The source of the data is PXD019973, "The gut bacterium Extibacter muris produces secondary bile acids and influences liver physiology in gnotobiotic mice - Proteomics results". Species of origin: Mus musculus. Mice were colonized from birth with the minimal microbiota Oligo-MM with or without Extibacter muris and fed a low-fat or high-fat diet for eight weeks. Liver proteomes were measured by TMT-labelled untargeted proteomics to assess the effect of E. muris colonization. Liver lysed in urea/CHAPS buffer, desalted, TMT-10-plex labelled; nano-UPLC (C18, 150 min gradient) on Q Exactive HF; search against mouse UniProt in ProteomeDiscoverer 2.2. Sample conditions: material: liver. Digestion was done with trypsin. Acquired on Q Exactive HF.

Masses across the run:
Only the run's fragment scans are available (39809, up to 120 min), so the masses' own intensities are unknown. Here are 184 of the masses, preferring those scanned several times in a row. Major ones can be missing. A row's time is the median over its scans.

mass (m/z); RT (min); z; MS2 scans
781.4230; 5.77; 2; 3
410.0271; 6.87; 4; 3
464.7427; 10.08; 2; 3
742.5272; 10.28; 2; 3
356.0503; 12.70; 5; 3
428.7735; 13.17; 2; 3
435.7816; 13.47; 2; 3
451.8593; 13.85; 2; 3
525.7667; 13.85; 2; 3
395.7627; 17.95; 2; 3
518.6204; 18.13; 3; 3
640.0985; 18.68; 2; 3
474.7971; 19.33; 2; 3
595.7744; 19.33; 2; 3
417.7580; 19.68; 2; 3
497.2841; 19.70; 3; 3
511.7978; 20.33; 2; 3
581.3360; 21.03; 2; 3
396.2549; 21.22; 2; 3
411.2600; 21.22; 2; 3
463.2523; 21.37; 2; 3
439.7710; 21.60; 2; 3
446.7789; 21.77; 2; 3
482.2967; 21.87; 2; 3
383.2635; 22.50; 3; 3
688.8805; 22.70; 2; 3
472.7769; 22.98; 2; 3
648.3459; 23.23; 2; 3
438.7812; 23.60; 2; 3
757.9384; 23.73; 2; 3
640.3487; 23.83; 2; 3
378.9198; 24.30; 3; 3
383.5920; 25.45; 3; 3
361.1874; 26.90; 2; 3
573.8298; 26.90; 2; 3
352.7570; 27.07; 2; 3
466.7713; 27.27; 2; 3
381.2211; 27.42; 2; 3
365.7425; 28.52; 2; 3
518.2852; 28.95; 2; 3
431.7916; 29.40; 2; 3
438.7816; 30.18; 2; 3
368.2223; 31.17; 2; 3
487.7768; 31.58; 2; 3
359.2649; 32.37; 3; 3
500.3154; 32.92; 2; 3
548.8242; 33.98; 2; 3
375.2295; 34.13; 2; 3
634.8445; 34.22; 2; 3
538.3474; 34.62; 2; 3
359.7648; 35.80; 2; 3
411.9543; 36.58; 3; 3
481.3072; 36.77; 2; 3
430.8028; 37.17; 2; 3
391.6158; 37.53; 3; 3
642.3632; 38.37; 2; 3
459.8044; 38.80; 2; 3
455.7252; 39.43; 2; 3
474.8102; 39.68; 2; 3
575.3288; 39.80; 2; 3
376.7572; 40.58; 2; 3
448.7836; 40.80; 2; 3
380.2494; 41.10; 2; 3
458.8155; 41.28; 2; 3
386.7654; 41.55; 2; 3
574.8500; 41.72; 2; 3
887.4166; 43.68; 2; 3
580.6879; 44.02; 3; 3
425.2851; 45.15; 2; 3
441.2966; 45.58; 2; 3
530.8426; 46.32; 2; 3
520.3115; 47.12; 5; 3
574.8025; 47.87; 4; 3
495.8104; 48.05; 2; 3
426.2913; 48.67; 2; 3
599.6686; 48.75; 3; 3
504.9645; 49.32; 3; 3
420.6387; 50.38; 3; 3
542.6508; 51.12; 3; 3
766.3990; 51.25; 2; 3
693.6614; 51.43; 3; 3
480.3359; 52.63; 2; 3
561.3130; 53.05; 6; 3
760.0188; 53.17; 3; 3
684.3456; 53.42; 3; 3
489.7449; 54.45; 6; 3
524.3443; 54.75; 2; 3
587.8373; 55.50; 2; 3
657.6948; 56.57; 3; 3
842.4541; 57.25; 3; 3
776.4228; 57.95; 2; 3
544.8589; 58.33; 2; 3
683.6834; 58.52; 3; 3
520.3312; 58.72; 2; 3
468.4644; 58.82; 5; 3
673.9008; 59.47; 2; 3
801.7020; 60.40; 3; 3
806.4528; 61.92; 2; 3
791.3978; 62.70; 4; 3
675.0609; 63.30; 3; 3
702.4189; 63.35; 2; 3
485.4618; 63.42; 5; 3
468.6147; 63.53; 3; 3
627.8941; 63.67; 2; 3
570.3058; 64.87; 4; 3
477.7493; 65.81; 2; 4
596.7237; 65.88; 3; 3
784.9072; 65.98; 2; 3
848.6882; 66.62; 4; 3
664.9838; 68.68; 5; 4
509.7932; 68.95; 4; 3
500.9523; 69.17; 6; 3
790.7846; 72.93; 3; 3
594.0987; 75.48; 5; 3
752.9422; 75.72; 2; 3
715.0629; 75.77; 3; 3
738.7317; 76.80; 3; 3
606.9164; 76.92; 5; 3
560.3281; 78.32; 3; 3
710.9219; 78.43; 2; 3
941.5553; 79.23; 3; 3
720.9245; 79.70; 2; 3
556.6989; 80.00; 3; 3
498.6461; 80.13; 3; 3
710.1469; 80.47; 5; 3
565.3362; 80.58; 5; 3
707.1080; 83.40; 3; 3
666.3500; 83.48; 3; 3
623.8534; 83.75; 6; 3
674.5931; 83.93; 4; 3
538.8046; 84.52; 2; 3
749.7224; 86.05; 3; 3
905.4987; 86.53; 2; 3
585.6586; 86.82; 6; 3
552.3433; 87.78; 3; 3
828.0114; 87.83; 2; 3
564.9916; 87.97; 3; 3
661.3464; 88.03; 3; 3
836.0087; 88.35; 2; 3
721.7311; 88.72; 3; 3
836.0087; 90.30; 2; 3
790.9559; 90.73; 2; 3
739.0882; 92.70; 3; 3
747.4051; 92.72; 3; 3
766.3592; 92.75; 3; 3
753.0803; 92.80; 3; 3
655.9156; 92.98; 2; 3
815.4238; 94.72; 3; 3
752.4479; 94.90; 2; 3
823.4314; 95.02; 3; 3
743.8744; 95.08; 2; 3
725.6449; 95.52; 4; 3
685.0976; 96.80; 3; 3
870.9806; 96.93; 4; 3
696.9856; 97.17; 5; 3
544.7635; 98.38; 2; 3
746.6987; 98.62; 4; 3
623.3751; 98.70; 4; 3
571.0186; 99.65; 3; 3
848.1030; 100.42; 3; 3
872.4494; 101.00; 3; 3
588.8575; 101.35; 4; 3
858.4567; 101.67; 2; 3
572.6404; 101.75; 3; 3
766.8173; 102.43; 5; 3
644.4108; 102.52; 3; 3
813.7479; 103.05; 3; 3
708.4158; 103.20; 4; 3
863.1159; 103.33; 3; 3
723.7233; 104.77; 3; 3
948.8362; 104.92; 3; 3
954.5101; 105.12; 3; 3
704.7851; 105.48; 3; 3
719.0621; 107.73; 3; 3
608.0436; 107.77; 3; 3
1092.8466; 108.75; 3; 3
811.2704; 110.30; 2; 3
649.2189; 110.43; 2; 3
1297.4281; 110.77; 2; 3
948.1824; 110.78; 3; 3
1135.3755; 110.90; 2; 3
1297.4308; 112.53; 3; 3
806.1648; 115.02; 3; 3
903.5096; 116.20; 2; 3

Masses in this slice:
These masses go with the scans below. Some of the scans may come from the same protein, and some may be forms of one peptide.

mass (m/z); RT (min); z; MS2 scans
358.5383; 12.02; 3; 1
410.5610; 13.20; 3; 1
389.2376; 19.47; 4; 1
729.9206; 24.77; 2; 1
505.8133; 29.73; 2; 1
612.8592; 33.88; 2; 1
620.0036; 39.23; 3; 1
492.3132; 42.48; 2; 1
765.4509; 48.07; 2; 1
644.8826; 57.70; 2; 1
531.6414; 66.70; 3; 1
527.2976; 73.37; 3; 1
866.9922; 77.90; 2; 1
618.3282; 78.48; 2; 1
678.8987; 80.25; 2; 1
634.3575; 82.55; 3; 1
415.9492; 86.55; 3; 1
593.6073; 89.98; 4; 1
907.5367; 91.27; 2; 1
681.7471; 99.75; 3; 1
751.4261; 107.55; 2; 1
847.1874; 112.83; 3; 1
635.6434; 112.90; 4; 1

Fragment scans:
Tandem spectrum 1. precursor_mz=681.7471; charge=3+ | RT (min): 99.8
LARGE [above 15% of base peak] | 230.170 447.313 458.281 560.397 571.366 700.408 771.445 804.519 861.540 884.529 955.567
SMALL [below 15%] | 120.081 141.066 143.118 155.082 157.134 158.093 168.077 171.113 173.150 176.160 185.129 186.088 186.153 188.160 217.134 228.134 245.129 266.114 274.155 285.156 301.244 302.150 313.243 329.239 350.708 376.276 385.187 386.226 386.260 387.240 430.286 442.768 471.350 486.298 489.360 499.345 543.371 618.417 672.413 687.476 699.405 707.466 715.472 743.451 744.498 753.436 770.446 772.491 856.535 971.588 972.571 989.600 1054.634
Peak assignments:
  771.445 b5+
  700.408 b4+
  447.313 y2+
  230.170 whole tag
  458.281 b2+
  884.529 b6+
  560.397 y3+
  955.567 b7+
  571.366 b3+
  804.519 y5+
  861.540 y6+
  217.134 internal PF-CO
  329.239 b1+
  155.082 internal GP
  707.466 y4+
  245.129 internal PF
  743.451 a5+
  143.118 internal AV-CO
  302.150 internal GPF
  672.413 y11++
  120.081 immonium F
  543.371 a3+
  856.535 a6+
  301.244 a1+
  186.088 internal QG
  972.571 y7-NH3+
  171.113 internal AV
  430.286 a2+
  228.134 internal VQ
  618.417 internal FIK[TMT6plex]
  715.472 internal PFIK[TMT6plex]
  471.350 internal IK[TMT6plex]
  989.600 y7+
  157.134 internal AI-CO
  185.129 internal AI
  753.436 b5-H2O+
  1054.634 b8+
  158.093 internal QG-CO
  285.156 internal VQG
Call: [TMT6plex]-VEIEAIAVQGPFIK[TMT6plex]A
Assignment confidence: 99%
Other possibilities: none in contention
From: 2-iminobutanoate/2-iminopropanoate deaminase (Rida, P52760)

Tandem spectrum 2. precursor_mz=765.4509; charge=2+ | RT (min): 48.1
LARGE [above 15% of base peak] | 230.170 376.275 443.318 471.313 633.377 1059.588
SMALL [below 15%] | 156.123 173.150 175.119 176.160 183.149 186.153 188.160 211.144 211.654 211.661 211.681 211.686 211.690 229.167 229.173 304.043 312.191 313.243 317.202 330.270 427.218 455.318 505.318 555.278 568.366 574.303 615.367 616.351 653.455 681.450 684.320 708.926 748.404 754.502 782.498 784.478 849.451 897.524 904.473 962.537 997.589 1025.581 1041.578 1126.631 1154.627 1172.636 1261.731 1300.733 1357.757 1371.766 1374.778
Peak assignments:
  230.170 whole tag
  471.313 b2+
  443.318 a2+
  633.377 y3+
  376.275 y1+
  1059.588 y7+
  897.524 b6+
  849.451 y5+
  505.318 y2+
  748.404 y4+
  616.351 y3-NH3+
  681.450 b4+
  653.455 a4+
  183.149 internal PL-CO
  427.218 internal PLTD
  708.926 y8++
  1041.578 y7-H2O+
  211.144 internal PL
  1154.627 b8+
  1025.581 b7+
  782.498 b5+
  684.320 internal PLTDQE
  615.367 y3-H2O+
  312.191 internal PLT
  568.366 b3+
  455.318 internal K[TMT6plex]P
  555.278 internal PLTDQ
  1126.631 a8+
  754.502 a5+
  997.589 a7+
  962.537 y6+
Call: [Acetyl]-AK[TMT6plex]PLTDQEK[TMT6plex]
Assignment confidence: 99%
Other possibilities: none in contention
From: Glycogen phosphorylase, liver form (Pygl, Q9ET01)

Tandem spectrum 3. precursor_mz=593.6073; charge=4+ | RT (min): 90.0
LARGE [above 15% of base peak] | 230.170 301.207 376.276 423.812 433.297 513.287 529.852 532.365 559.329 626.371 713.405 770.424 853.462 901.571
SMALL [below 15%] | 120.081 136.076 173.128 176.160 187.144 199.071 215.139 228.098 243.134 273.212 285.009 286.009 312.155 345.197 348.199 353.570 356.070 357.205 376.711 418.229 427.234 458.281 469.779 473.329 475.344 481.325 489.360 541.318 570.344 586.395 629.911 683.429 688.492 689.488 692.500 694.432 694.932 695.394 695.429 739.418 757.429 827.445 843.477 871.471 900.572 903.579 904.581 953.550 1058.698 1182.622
Peak assignments:
  529.852 y5++
  513.287 b3+
  230.170 whole tag
  423.812 y3++
  376.276 y1+
  626.371 b4+
  301.207 b1+
  853.462 b7-H2O+
  713.405 b5+
  770.424 b6+
  489.360 y2+
  871.471 b7+
  629.911 y7++
  273.212 a1+
  215.139 internal TL
  1058.698 y5+
  843.477 a7+
  694.932 y8++ isotope
  243.134 internal LE
  187.144 internal TL-CO
  570.344 internal PDK[TMT6plex]
  481.325 y4++
  586.395 y6++
  694.432 y8++
  1182.622 b10-H2O+
  353.570 y5+++
  683.429 internal IPDK[TMT6plex]
  695.394 b5-H2O+
Call: [TMT6plex]-APDLSGTLESIPDK[TMT6plex]LK[TMT6plex]
Assignment confidence: 99%
Other possibilities: none in contention
From: Apolipoprotein C-I (Apoc1, P34928)

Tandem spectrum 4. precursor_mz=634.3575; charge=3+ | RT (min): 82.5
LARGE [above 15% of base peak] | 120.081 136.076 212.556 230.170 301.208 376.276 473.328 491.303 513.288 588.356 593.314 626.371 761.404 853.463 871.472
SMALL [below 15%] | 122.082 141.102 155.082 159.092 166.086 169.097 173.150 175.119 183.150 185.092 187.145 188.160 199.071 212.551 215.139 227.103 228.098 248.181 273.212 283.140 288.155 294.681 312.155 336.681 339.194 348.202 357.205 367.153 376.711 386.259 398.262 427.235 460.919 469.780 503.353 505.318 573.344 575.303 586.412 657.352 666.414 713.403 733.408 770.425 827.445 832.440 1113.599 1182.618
Compared with scan 3, this peptide measures about 470.35 Da lighter. Recurring here: scan 3's b1+, b3+, b4+, b5+, b6+, b7+ and y1+. Moved by the same mass, divided by the ion's charge: that scan's y5+ to 588.356 (y3+ here), y5++ to 294.681 (y3++ here).
Peak assignments:
  376.276 y1+
  230.170 whole tag
  588.356 y3+
  513.288 b3+
  853.463 b7-H2O+
  301.208 b1+
  626.371 b4+
  871.472 b7+
  491.303 y2+
  770.425 b6+
  713.403 b5+
  215.139 internal TL
  1182.618 b10-H2O+
  294.681 y3++
  273.212 a1+
  1113.599 b9+
  398.262 b2+
  187.145 internal TL-CO
Call: [TMT6plex]-APDLSGTLESIPDK[TMT6plex]
Assignment confidence: 99%
Other possibilities: none in contention
From: Apolipoprotein C-I (Apoc1, P34928)

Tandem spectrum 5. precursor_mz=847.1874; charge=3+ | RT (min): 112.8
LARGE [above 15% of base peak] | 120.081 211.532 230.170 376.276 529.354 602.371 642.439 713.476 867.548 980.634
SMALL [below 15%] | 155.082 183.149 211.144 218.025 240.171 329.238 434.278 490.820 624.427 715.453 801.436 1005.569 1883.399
Peak assignments:
  602.371 y3+
  713.476 b5+
  230.170 whole tag
  642.439 b4+
  120.081 immonium F
  376.276 y1+
  980.634 b8+
  867.548 b7+
  529.354 b3+
  329.238 b1+
  211.144 internal PL
  183.149 internal PL-CO
  155.082 internal PG
  715.453 y4+
  624.427 b4-H2O+
Call: [TMT6plex]-VVTIAPGLFATPLLTTLPEK[TMT6plex]
Assignment confidence: 90%
Other possibilities: none in contention
From: 3-hydroxyacyl-CoA dehydrogenase type-2 (Hsd17b10, A2AFQ2)

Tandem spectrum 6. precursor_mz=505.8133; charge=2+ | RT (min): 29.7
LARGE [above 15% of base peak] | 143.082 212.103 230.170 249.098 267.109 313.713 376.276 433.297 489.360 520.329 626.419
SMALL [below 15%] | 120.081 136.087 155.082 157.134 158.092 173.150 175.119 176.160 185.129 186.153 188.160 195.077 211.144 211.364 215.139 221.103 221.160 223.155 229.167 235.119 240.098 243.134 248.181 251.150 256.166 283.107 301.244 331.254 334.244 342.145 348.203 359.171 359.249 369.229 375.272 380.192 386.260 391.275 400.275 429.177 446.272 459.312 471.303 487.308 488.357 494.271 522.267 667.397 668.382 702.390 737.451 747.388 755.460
Peak assignments:
  376.276 y1+
  230.170 whole tag
  489.360 y2+
  143.082 b2+
  626.419 y3+
  256.166 b3+
  380.192 internal IEH
  755.460 y4+
  369.229 y4-H2O++
  494.271 a5+
  737.451 y4-H2O+
  522.267 b5+
  359.249 y1-NH3+
Call: AAIEHIK[TMT6plex]
Assignment confidence: 98%
Other possibilities: none in contention
From: Apolipoprotein C-I (Apoc1, P34928)

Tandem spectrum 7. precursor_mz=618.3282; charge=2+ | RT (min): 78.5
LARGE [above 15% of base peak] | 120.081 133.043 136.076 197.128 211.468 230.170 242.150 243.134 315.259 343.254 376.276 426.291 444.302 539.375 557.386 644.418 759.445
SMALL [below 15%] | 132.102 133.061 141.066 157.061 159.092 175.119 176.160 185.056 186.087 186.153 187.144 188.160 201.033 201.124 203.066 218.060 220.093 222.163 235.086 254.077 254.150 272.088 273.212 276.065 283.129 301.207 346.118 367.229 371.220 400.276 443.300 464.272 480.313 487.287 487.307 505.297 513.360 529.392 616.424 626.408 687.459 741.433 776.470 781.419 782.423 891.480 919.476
Peak assignments:
  230.170 whole tag
  444.302 b2+
  759.445 b5+
  557.386 b3+
  343.254 b1+
  644.418 b4+
  243.134 y2-NH3+
  133.043 immonium C(cam)
  315.259 a1+
  426.291 b2-H2O+
  242.150 y2-H2O+
  539.375 b3-H2O+
  529.392 a3+
  626.408 b4-H2O+
  186.087 internal GQ
  203.066 internal SD
  741.433 b5-H2O+
  891.480 a6+
  185.056 internal SD-H2O
  218.060 internal C[Carbamidomethyl]G
  201.124 internal IS
  276.065 internal DC[Carbamidomethyl]
  132.102 y1+
  346.118 internal C[Carbamidomethyl]GQ
  919.476 b6+
  616.424 a4+
Call: [TMT6plex]-ITISDC[Carbamidomethyl]GQL
Assignment confidence: 99%
Other possibilities: none in contention
From: Peptidyl-prolyl cis-trans isomerase A (Ppia, P17742)

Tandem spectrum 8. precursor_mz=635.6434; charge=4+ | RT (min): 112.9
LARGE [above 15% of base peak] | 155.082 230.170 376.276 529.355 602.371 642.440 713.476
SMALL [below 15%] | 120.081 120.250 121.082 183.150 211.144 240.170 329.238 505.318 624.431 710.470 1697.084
The same neutral mass as scan 5, in a different charge state and at about the same time. Shared peaks include scan 5's b1+, b3+, b4+, b5+, y1+ and y3+.
Peak assignments:
  602.371 y3+
  713.476 b5+
  529.355 b3+
  376.276 y1+
  230.170 whole tag
  642.440 b4+
  155.082 internal PG
  120.081 immonium F
  505.318 y2+
  183.150 internal PL-CO
  329.238 b1+
  624.431 b4-H2O+
  211.144 internal PL
Call: [TMT6plex]-VVTIAPGLFATPLLTTLPEK[TMT6plex]
Assignment confidence: 90%
Other possibilities: none in contention
From: 3-hydroxyacyl-CoA dehydrogenase type-2 (Hsd17b10, A2AFQ2)

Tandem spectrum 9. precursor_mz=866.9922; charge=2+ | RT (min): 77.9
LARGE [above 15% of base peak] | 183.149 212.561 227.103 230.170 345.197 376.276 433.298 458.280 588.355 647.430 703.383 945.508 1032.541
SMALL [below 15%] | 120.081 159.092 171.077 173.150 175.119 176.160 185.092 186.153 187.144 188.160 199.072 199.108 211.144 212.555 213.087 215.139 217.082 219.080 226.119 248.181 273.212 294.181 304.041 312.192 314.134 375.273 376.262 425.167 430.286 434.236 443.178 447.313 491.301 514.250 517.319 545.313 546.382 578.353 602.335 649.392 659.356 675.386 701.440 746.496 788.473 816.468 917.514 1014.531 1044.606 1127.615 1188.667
Relative to scan 4, this peptide measures about 168.08 Da lighter. Recurring here: that scan's y1+, y2+ and y3+. Moved by the same mass: scan 4's b4+ to 458.280 (b2+ here), b5+ to 545.313 (b3+ here), b6+ to 602.335 (b4+ here), b7+ to 703.383 (b5+ here), b9+ to 945.508 (b7+ here).
Peak assignments:
  230.170 whole tag
  376.276 y1+
  588.355 y3+
  345.197 b1+
  183.149 internal IP-CO
  945.508 b7+
  1032.541 b8+
  703.383 b5+
  458.280 b2+
  545.313 b3+
  1014.531 b8-H2O+
  430.286 a2+
  211.144 internal IP
  816.468 b6+
  602.335 b4+
  917.514 y6+
  675.386 a5+
  788.473 y5+
  1188.667 y9+
  517.319 a3+
  185.092 internal PD-CO
  1127.615 b9-H2O+
  217.082 internal ES
  215.139 internal TL
  213.087 internal PD
  701.440 y4+
  199.072 internal ES-H2O
  491.301 y2+
  187.144 internal TL-CO
Call: [TMT6plex]-DLSGTLESIPDK[TMT6plex]
Assignment confidence: 99%
Other possibilities: none in contention
From: Apolipoprotein C-I (Apoc1, P34928)

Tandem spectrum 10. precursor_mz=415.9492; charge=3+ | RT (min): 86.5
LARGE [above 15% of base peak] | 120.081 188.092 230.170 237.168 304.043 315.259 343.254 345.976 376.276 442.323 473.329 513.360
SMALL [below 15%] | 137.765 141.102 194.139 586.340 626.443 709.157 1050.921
Peak assignments:
  120.081 immonium F
  513.360 b3+
  473.329 y2+
  376.276 y1+
  442.323 b2+
  230.170 whole tag
  343.254 b1+
  237.168 y2++
  315.259 a1+
  626.443 b4+
Call: [TMT6plex]-IVALFPK[TMT6plex]
Assignment confidence: 99%
Other possibilities: none in contention
From: Glycogen phosphorylase, liver form (Pygl, Q9ET01)

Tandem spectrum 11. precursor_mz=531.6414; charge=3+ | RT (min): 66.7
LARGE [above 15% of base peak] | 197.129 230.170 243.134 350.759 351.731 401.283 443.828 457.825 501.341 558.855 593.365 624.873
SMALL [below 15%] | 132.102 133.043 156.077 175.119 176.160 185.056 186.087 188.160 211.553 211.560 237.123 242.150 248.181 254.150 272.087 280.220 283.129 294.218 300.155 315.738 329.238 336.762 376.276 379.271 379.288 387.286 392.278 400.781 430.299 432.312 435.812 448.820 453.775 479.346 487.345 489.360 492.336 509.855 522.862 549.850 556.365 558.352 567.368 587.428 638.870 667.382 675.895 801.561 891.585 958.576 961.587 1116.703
Against scan 7, the neutral mass is about 357.26 Da heavier. The peaks in common include that scan's y1+. Moved by the same mass: that scan's b2+ to 801.561 (b3+ here), b5+ to 1116.703 (b6+ here).
Peak assignments:
  558.855 b6++
  401.283 b3++
  230.170 whole tag
  457.825 b4++
  243.134 y2-NH3+
  501.341 b5++
  350.759 b2++
  132.102 y1+
  133.043 immonium C(cam)
  294.218 b1++
  392.278 b3-H2O++
  587.428 b1+
  492.336 b5-H2O++
  242.150 y2-H2O+
  638.870 b7++
  549.850 b6-H2O++
  448.820 b4-H2O++
  186.087 internal GQ
  1116.703 b6+
  801.561 b3+
  667.382 b8++
  300.155 y3-NH3+
Call: [TMT6plex]-K[TMT6plex]ITISDC[Carbamidomethyl]GQL
Assignment confidence: 99%
Other possibilities: none in contention
From: Peptidyl-prolyl cis-trans isomerase A (Ppia, P17742)

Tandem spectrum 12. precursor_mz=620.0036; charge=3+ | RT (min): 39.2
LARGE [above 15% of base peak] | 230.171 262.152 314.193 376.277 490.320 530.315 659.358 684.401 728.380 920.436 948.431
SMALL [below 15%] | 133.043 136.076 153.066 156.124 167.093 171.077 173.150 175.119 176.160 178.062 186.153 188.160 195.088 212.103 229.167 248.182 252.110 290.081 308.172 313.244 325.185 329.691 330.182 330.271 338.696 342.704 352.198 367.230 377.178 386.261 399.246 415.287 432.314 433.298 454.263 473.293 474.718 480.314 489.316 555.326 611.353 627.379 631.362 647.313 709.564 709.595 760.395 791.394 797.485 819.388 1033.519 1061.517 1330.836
Peak assignments:
  230.171 whole tag
  490.320 y2+
  376.277 y1+
  530.315 b3+
  659.358 b4+
  948.431 b6+
  684.401 y4+
  920.436 a6+
  314.193 y3++
  195.088 internal GH
  415.287 b2+
  473.293 y2-NH3+
  133.043 immonium C(cam)
  627.379 y3+
  1033.519 a7+
  797.485 y5+
  819.388 b5+
  1061.517 b7+
  791.394 a5+
  290.081 internal EC[Carbamidomethyl]
  342.704 y4++
  330.182 b4++
  631.362 a4+
  330.271 a1+
  167.093 internal GH-CO
  399.246 y5++
  308.172 internal LGH
  252.110 internal HN
  474.718 b6++
Call: K[TMT6plex]GDEC[Carbamidomethyl]ELLGHNK[TMT6plex]
Assignment confidence: 98%
Other possibilities: none in contention
From: Elongation factor Tu, mitochondrial (Tufm, Q8BFR5)

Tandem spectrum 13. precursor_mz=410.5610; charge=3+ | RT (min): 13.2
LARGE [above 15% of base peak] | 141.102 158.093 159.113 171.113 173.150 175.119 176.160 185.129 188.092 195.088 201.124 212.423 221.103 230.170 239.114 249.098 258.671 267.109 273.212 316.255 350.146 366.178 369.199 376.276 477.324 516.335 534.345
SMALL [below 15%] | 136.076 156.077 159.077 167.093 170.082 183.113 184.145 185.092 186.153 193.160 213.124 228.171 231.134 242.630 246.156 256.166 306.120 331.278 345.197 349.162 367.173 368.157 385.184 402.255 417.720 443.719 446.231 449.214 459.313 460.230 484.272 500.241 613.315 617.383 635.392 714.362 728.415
Peak assignments:
  230.170 whole tag
  376.276 y1+
  516.335 y3-H2O+
  477.324 y2+
  534.345 y3+
  350.146 internal EHT-H2O
  258.671 y3-H2O++
  201.124 a2+
  366.178 b3+
  617.383 y4-H2O+
  367.173 internal HTQ
  449.214 b4-H2O+
  349.162 internal HTQ-H2O
  368.157 internal EHT
  635.392 y4+
  459.313 y2-H2O+
Call: VEHTQTGTK[TMT6plex]
Assignment confidence: 99%
Other possibilities: none in contention
From: Glycogen phosphorylase, liver form (Pygl, Q9ET01)

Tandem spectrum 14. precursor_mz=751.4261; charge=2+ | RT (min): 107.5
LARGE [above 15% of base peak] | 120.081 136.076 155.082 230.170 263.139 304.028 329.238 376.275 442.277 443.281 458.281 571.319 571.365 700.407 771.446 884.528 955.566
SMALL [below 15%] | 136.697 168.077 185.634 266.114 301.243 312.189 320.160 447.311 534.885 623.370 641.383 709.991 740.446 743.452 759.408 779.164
Compared with scan 1, this peptide measures about 541.38 Da lighter. Recurring here: that scan's b1+, b2+, b3+, b4+, b5+, b6+ and b7+. Moved by the same mass: that scan's y5+ to 263.139 (y2+ here), y6+ to 320.160 (y3+ here).
Peak assignments:
  771.446 b5+
  700.407 b4+
  230.170 whole tag
  120.081 immonium F
  263.139 y2+
  458.281 b2+
  884.528 b6+
  155.082 internal GP
  955.566 b7+
  571.365 b3+
  329.238 b1+
  320.160 y3+
  743.452 a5+
  301.243 a1+
Call: [TMT6plex]-VEIEAIAVQGPF
Assignment confidence: 99%
Other possibilities: none in contention
From: 2-iminobutanoate/2-iminopropanoate deaminase (Rida, P52760)

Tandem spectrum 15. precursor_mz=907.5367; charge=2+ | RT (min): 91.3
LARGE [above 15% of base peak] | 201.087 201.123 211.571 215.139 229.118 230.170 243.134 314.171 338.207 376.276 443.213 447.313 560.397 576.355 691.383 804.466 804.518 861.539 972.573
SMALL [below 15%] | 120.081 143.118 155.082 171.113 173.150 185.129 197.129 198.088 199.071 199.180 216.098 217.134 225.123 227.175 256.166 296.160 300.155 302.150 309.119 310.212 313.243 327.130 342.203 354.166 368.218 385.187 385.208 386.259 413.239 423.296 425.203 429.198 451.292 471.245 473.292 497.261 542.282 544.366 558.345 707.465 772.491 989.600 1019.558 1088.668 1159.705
Compared with scan 1, the neutral mass is about 229.16 Da lighter. Recurring here: that scan's y2+, y3+, y4+, y5+, y6+ and y7+. Moved by the same mass: that scan's b2+ to 229.118, b3+ to 342.203, b4+ to 471.245, b5+ to 542.282.
Peak assignments:
  230.170 whole tag
  447.313 y2+
  229.118 b2+
  861.539 y6+
  314.171 internal IEA
  804.518 y5+
  560.397 y3+
  201.123 a2+
  972.573 y7-NH3+
  443.213 internal EIEA
  542.282 b5+
  342.203 b3+
  989.600 y7+
  302.150 internal GPF
  1159.705 y9+
  471.245 b4+
  296.160 internal IEA-H2O
  385.208 internal EAIA
  1088.668 y8+
  256.166 internal AIA
  120.081 immonium F
  707.465 y4+
Call: VEIEAIAVQGPFIK[TMT6plex]A
Assignment confidence: 99%
Other possibilities: none in contention
From: 2-iminobutanoate/2-iminopropanoate deaminase (Rida, P52760)

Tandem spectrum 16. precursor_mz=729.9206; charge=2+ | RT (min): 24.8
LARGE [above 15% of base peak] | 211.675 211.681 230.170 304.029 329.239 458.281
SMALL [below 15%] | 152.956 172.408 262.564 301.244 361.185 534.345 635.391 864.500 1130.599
Peak assignments:
  230.170 whole tag
  458.281 b2+
  329.239 b1+
  534.345 y3+
  301.244 a1+
  635.391 y4+
  864.500 y6+
  1130.599 y8+
Call: [TMT6plex]-VEHTQTGTK[TMT6plex]
Assignment confidence: 99%
Other possibilities: none in contention
From: Glycogen phosphorylase, liver form (Pygl, Q9ET01)

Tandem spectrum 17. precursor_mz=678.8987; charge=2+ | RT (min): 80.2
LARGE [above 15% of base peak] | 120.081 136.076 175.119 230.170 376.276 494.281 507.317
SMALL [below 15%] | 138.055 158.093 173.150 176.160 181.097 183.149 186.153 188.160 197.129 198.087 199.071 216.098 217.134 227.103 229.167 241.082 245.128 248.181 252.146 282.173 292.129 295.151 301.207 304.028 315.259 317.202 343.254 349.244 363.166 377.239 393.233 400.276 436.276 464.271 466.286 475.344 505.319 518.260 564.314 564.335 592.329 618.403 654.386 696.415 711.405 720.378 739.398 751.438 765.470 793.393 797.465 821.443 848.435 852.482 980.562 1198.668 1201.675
Peak assignments:
  230.170 whole tag
  376.276 y1+
  120.081 immonium F
  592.329 b3+
  377.239 b1+
  464.271 b2+
  349.244 a1+
  739.398 b4+
  505.319 y2+
  711.405 a4+
  618.403 y3+
  765.470 y4+
  564.335 a3+
  980.562 y6+
  852.482 b5+
  363.166 internal SQF
  518.260 internal QFLE
  436.276 a2+
Call: [TMT6plex]-FSQFLEK[TMT6plex]
Assignment confidence: 99%
Other possibilities: none in contention
From: Glycogen phosphorylase, liver form (Pygl, Q9ET01)

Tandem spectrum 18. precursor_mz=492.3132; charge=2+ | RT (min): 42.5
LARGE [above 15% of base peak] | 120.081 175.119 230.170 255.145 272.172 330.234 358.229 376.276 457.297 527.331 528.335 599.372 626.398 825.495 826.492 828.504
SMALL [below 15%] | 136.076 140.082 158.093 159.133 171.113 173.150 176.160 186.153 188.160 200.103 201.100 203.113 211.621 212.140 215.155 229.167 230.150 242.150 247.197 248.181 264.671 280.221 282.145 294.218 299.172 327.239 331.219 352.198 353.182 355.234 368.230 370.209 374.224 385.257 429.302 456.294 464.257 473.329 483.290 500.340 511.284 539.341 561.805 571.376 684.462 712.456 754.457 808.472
Peak assignments:
  230.170 whole tag
  599.372 b4+
  528.335 b3+
  255.145 y2-NH3+
  358.229 b1+
  175.119 y1+
  457.297 b2+
  272.172 y2+
  330.234 a1+
  626.398 y6+
  527.331 y5+
  158.093 y1-NH3+
  242.150 internal VAA
  712.456 b5+
  571.376 a4+
  456.294 y4+
  429.302 a2+
  368.230 y3-NH3+
  171.113 internal VA
  355.234 internal VAAL
  684.462 a5+
  500.340 a3+
  385.257 y3+
Call: [TMT6plex]-QVAALPR
Assignment confidence: 99%
Other possibilities: none in contention
From: 2-iminobutanoate/2-iminopropanoate deaminase (Rida, P52760)

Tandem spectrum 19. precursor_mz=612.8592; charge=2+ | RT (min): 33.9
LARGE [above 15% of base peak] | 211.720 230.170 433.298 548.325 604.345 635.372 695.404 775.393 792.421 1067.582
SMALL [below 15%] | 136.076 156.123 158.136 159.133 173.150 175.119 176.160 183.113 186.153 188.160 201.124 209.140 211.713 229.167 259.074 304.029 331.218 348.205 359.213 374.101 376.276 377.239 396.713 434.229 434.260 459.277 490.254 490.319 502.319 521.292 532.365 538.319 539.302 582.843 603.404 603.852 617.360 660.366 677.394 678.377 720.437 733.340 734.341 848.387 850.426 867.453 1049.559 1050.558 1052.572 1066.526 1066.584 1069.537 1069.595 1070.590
Peak assignments:
  230.170 whole tag
  433.298 y2+
  792.421 b5+
  604.345 prec-NH3++
  775.393 b5-NH3+
  548.325 y3+
  677.394 b4+
  376.276 y1+
  377.239 b1+
  521.292 b3+
  396.713 b5++
  603.852 prec-H2O++
  660.366 b4-NH3+
  434.260 b2+
Call: [TMT6plex]-FGSRN[Deamidated]GK[TMT6plex]
Assignment confidence: 99%
Other possibilities: none in contention
From: Peptidyl-prolyl cis-trans isomerase A (Ppia, P17742)

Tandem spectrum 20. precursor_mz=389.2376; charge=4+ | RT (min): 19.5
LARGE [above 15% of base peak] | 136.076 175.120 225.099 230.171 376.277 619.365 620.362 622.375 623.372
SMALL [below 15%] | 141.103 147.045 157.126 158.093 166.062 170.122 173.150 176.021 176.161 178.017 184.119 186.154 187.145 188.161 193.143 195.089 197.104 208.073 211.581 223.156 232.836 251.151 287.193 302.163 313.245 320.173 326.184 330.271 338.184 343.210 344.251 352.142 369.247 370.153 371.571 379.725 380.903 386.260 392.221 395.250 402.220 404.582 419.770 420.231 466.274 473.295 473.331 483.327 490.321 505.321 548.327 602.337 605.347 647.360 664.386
Peak assignments:
  230.171 whole tag
  175.120 y1+
  158.093 y1-NH3+
  343.210 y3+
  386.260 y5++
  392.221 b5++
  380.903 b6+++
  404.582 b7+++
  483.327 b2+
  326.184 y3-NH3+
Call: [TMT6plex]-RPQGDK[TMT6plex]APAR
Assignment confidence: 90%
Other possibilities: none in contention
From: Dystroglycan 1 (Dag1, Q62165)

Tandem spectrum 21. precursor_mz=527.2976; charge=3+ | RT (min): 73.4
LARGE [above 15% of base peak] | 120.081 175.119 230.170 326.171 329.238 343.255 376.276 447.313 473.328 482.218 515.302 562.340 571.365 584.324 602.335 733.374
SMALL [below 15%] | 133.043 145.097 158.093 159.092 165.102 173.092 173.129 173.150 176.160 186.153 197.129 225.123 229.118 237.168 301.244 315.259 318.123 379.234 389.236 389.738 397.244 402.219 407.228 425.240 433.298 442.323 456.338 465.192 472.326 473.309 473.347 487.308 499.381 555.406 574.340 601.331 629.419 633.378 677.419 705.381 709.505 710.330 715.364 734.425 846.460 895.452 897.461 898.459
Peak assignments:
  230.170 whole tag
  602.335 b4+
  447.313 y2+
  376.276 y1+
  733.374 b5+
  515.302 b3+
  562.340 y3+
  584.324 b4-H2O+
  402.219 b2+
  715.364 b5-H2O+
  487.308 a3+
  633.378 y4+
  705.381 a5+
  574.340 a4+
  734.425 y5+
  846.460 b6+
Call: [TMT6plex]-DGISMLTADAK[TMT6plex]
Assignment confidence: 99%
Other possibilities: none in contention
From: Junctional adhesion molecule A (F11r, O88792)

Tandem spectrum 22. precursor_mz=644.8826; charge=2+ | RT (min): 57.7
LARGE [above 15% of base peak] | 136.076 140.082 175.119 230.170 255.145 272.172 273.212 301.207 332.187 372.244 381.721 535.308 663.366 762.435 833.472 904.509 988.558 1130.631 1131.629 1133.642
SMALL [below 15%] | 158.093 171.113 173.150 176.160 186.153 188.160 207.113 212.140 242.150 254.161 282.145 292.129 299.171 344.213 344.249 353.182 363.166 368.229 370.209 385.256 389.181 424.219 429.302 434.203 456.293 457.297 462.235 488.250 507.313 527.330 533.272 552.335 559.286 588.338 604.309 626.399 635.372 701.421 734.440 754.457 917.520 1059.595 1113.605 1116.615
Against scan 18, the neutral mass is about 305.14 Da heavier. The peaks in common include scan 18's y1+, y2+, y3+, y4+, y5+ and y6+. Shifted by that mass: that scan's b1+ to 663.366 (b4+ here), b2+ to 762.435 (b5+ here), b3+ to 833.472 (b6+ here), b4+ to 904.509 (b7+ here).
Peak assignments:
  663.366 b4+
  230.170 whole tag
  255.145 y2-NH3+
  833.472 b6+
  762.435 b5+
  301.207 b1+
  372.244 b2+
  535.308 b3+
  272.172 y2+
  904.509 b7+
  273.212 a1+
  175.119 y1+
  988.558 y9+
  136.076 immonium Y
  292.129 internal YQ
  344.249 a2+
  158.093 y1-NH3+
  363.166 internal AYQ
  917.520 y8+
  754.457 y7+
  527.330 y5+
  626.399 y6+
  635.372 a4+
  507.313 a3+
  462.235 internal AYQV
  734.440 a5+
  456.293 y4+
  385.256 y3+
  242.150 internal VAA
  368.229 y3-NH3+
  370.209 internal QVAA
  299.171 internal QVA
  254.161 y2-H2O+
  171.113 internal VA
Call: [TMT6plex]-AAYQVAALPR
Assignment confidence: 99%
Other possibilities: none in contention
From: 2-iminobutanoate/2-iminopropanoate deaminase (Rida, P52760)

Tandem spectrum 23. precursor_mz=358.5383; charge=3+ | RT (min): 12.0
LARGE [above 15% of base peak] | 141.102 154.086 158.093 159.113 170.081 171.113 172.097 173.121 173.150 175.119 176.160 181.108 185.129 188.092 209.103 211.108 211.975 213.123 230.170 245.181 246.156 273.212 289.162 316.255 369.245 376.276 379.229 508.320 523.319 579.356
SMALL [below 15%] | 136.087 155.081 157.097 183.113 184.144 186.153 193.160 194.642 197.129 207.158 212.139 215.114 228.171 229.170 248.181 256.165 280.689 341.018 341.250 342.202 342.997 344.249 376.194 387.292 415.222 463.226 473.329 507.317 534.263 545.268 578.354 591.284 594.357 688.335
Peak assignments:
  230.170 whole tag
  175.119 y1+
  158.093 y1-NH3+
  523.319 b3-NH3+
  289.162 y3+
  376.194 y4+
  688.335 y8+
  463.226 y5+
  591.284 y7+
  215.114 y2-NH3+
  594.357 b4-NH3+
  534.263 y6+
Call: [TMT6plex]-RPGASSGGR
Assignment confidence: 99%
Other possibilities: none in contention
From: Transmembrane protein 214 (Tmem214, Q8BM55)

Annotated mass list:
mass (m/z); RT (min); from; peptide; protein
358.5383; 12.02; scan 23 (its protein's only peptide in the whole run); [TMT6plex]-RPGASSGGR; Tmem214 (rests on one peptide)
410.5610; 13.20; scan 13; VEHTQTGTK[TMT6plex]; Pygl
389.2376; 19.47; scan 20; [TMT6plex]-RPQGDK[TMT6plex]APAR; Dag1
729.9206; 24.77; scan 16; [TMT6plex]-VEHTQTGTK[TMT6plex]; Pygl
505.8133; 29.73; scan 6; AAIEHIK[TMT6plex]; Apoc1
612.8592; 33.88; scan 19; [TMT6plex]-FGSRN[Deamidated]GK[TMT6plex]; Ppia
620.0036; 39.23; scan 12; K[TMT6plex]GDEC[Carbamidomethyl]ELLGHNK[TMT6plex]; Tufm
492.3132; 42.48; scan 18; [TMT6plex]-QVAALPR; Rida
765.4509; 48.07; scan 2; [Acetyl]-AK[TMT6plex]PLTDQEK[TMT6plex]; Pygl
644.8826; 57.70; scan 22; [TMT6plex]-AAYQVAALPR; Rida
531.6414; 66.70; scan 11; [TMT6plex]-K[TMT6plex]ITISDC[Carbamidomethyl]GQL; Ppia
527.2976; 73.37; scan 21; [TMT6plex]-DGISMLTADAK[TMT6plex]; F11r
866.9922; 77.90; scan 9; [TMT6plex]-DLSGTLESIPDK[TMT6plex]; Apoc1
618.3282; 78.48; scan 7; [TMT6plex]-ITISDC[Carbamidomethyl]GQL; Ppia
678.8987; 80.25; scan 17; [TMT6plex]-FSQFLEK[TMT6plex]; Pygl
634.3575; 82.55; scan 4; [TMT6plex]-APDLSGTLESIPDK[TMT6plex]; Apoc1
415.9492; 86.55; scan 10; [TMT6plex]-IVALFPK[TMT6plex]; Pygl
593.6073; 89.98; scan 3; [TMT6plex]-APDLSGTLESIPDK[TMT6plex]LK[TMT6plex]; Apoc1
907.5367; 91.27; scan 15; VEIEAIAVQGPFIK[TMT6plex]A; Rida
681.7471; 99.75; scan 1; [TMT6plex]-VEIEAIAVQGPFIK[TMT6plex]A; Rida
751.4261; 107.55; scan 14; [TMT6plex]-VEIEAIAVQGPF; Rida
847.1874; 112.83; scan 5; [TMT6plex]-VVTIAPGLFATPLLTTLPEK[TMT6plex]; Hsd17b10
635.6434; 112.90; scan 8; [TMT6plex]-VVTIAPGLFATPLLTTLPEK[TMT6plex]; Hsd17b10

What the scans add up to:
- Scans 1, 14, 15, 18 and 22: 4 peptides of 2-iminobutanoate/2-iminopropanoate deaminase (Rida, P52760). These scans cover residues 108-117 and 121-135 of its 135 residues.
- Scans 2, 10, 13, 16 and 17: 4 peptides of Glycogen phosphorylase, liver form (Pygl, Q9ET01). These scans cover residues 2-10, 207-215, 415-421 and 546-552 of its 850 residues.
- Scans 3, 4, 6 and 9: 4 peptides of Apolipoprotein C-I (Apoc1, P34928). These scans cover residues 27-42 and 54-60 of its 88 residues.
- Scans 7, 11 and 19: 3 peptides of Peptidyl-prolyl cis-trans isomerase A (Ppia, P17742). These scans cover residues 145-151 and 155-164 of its 164 residues.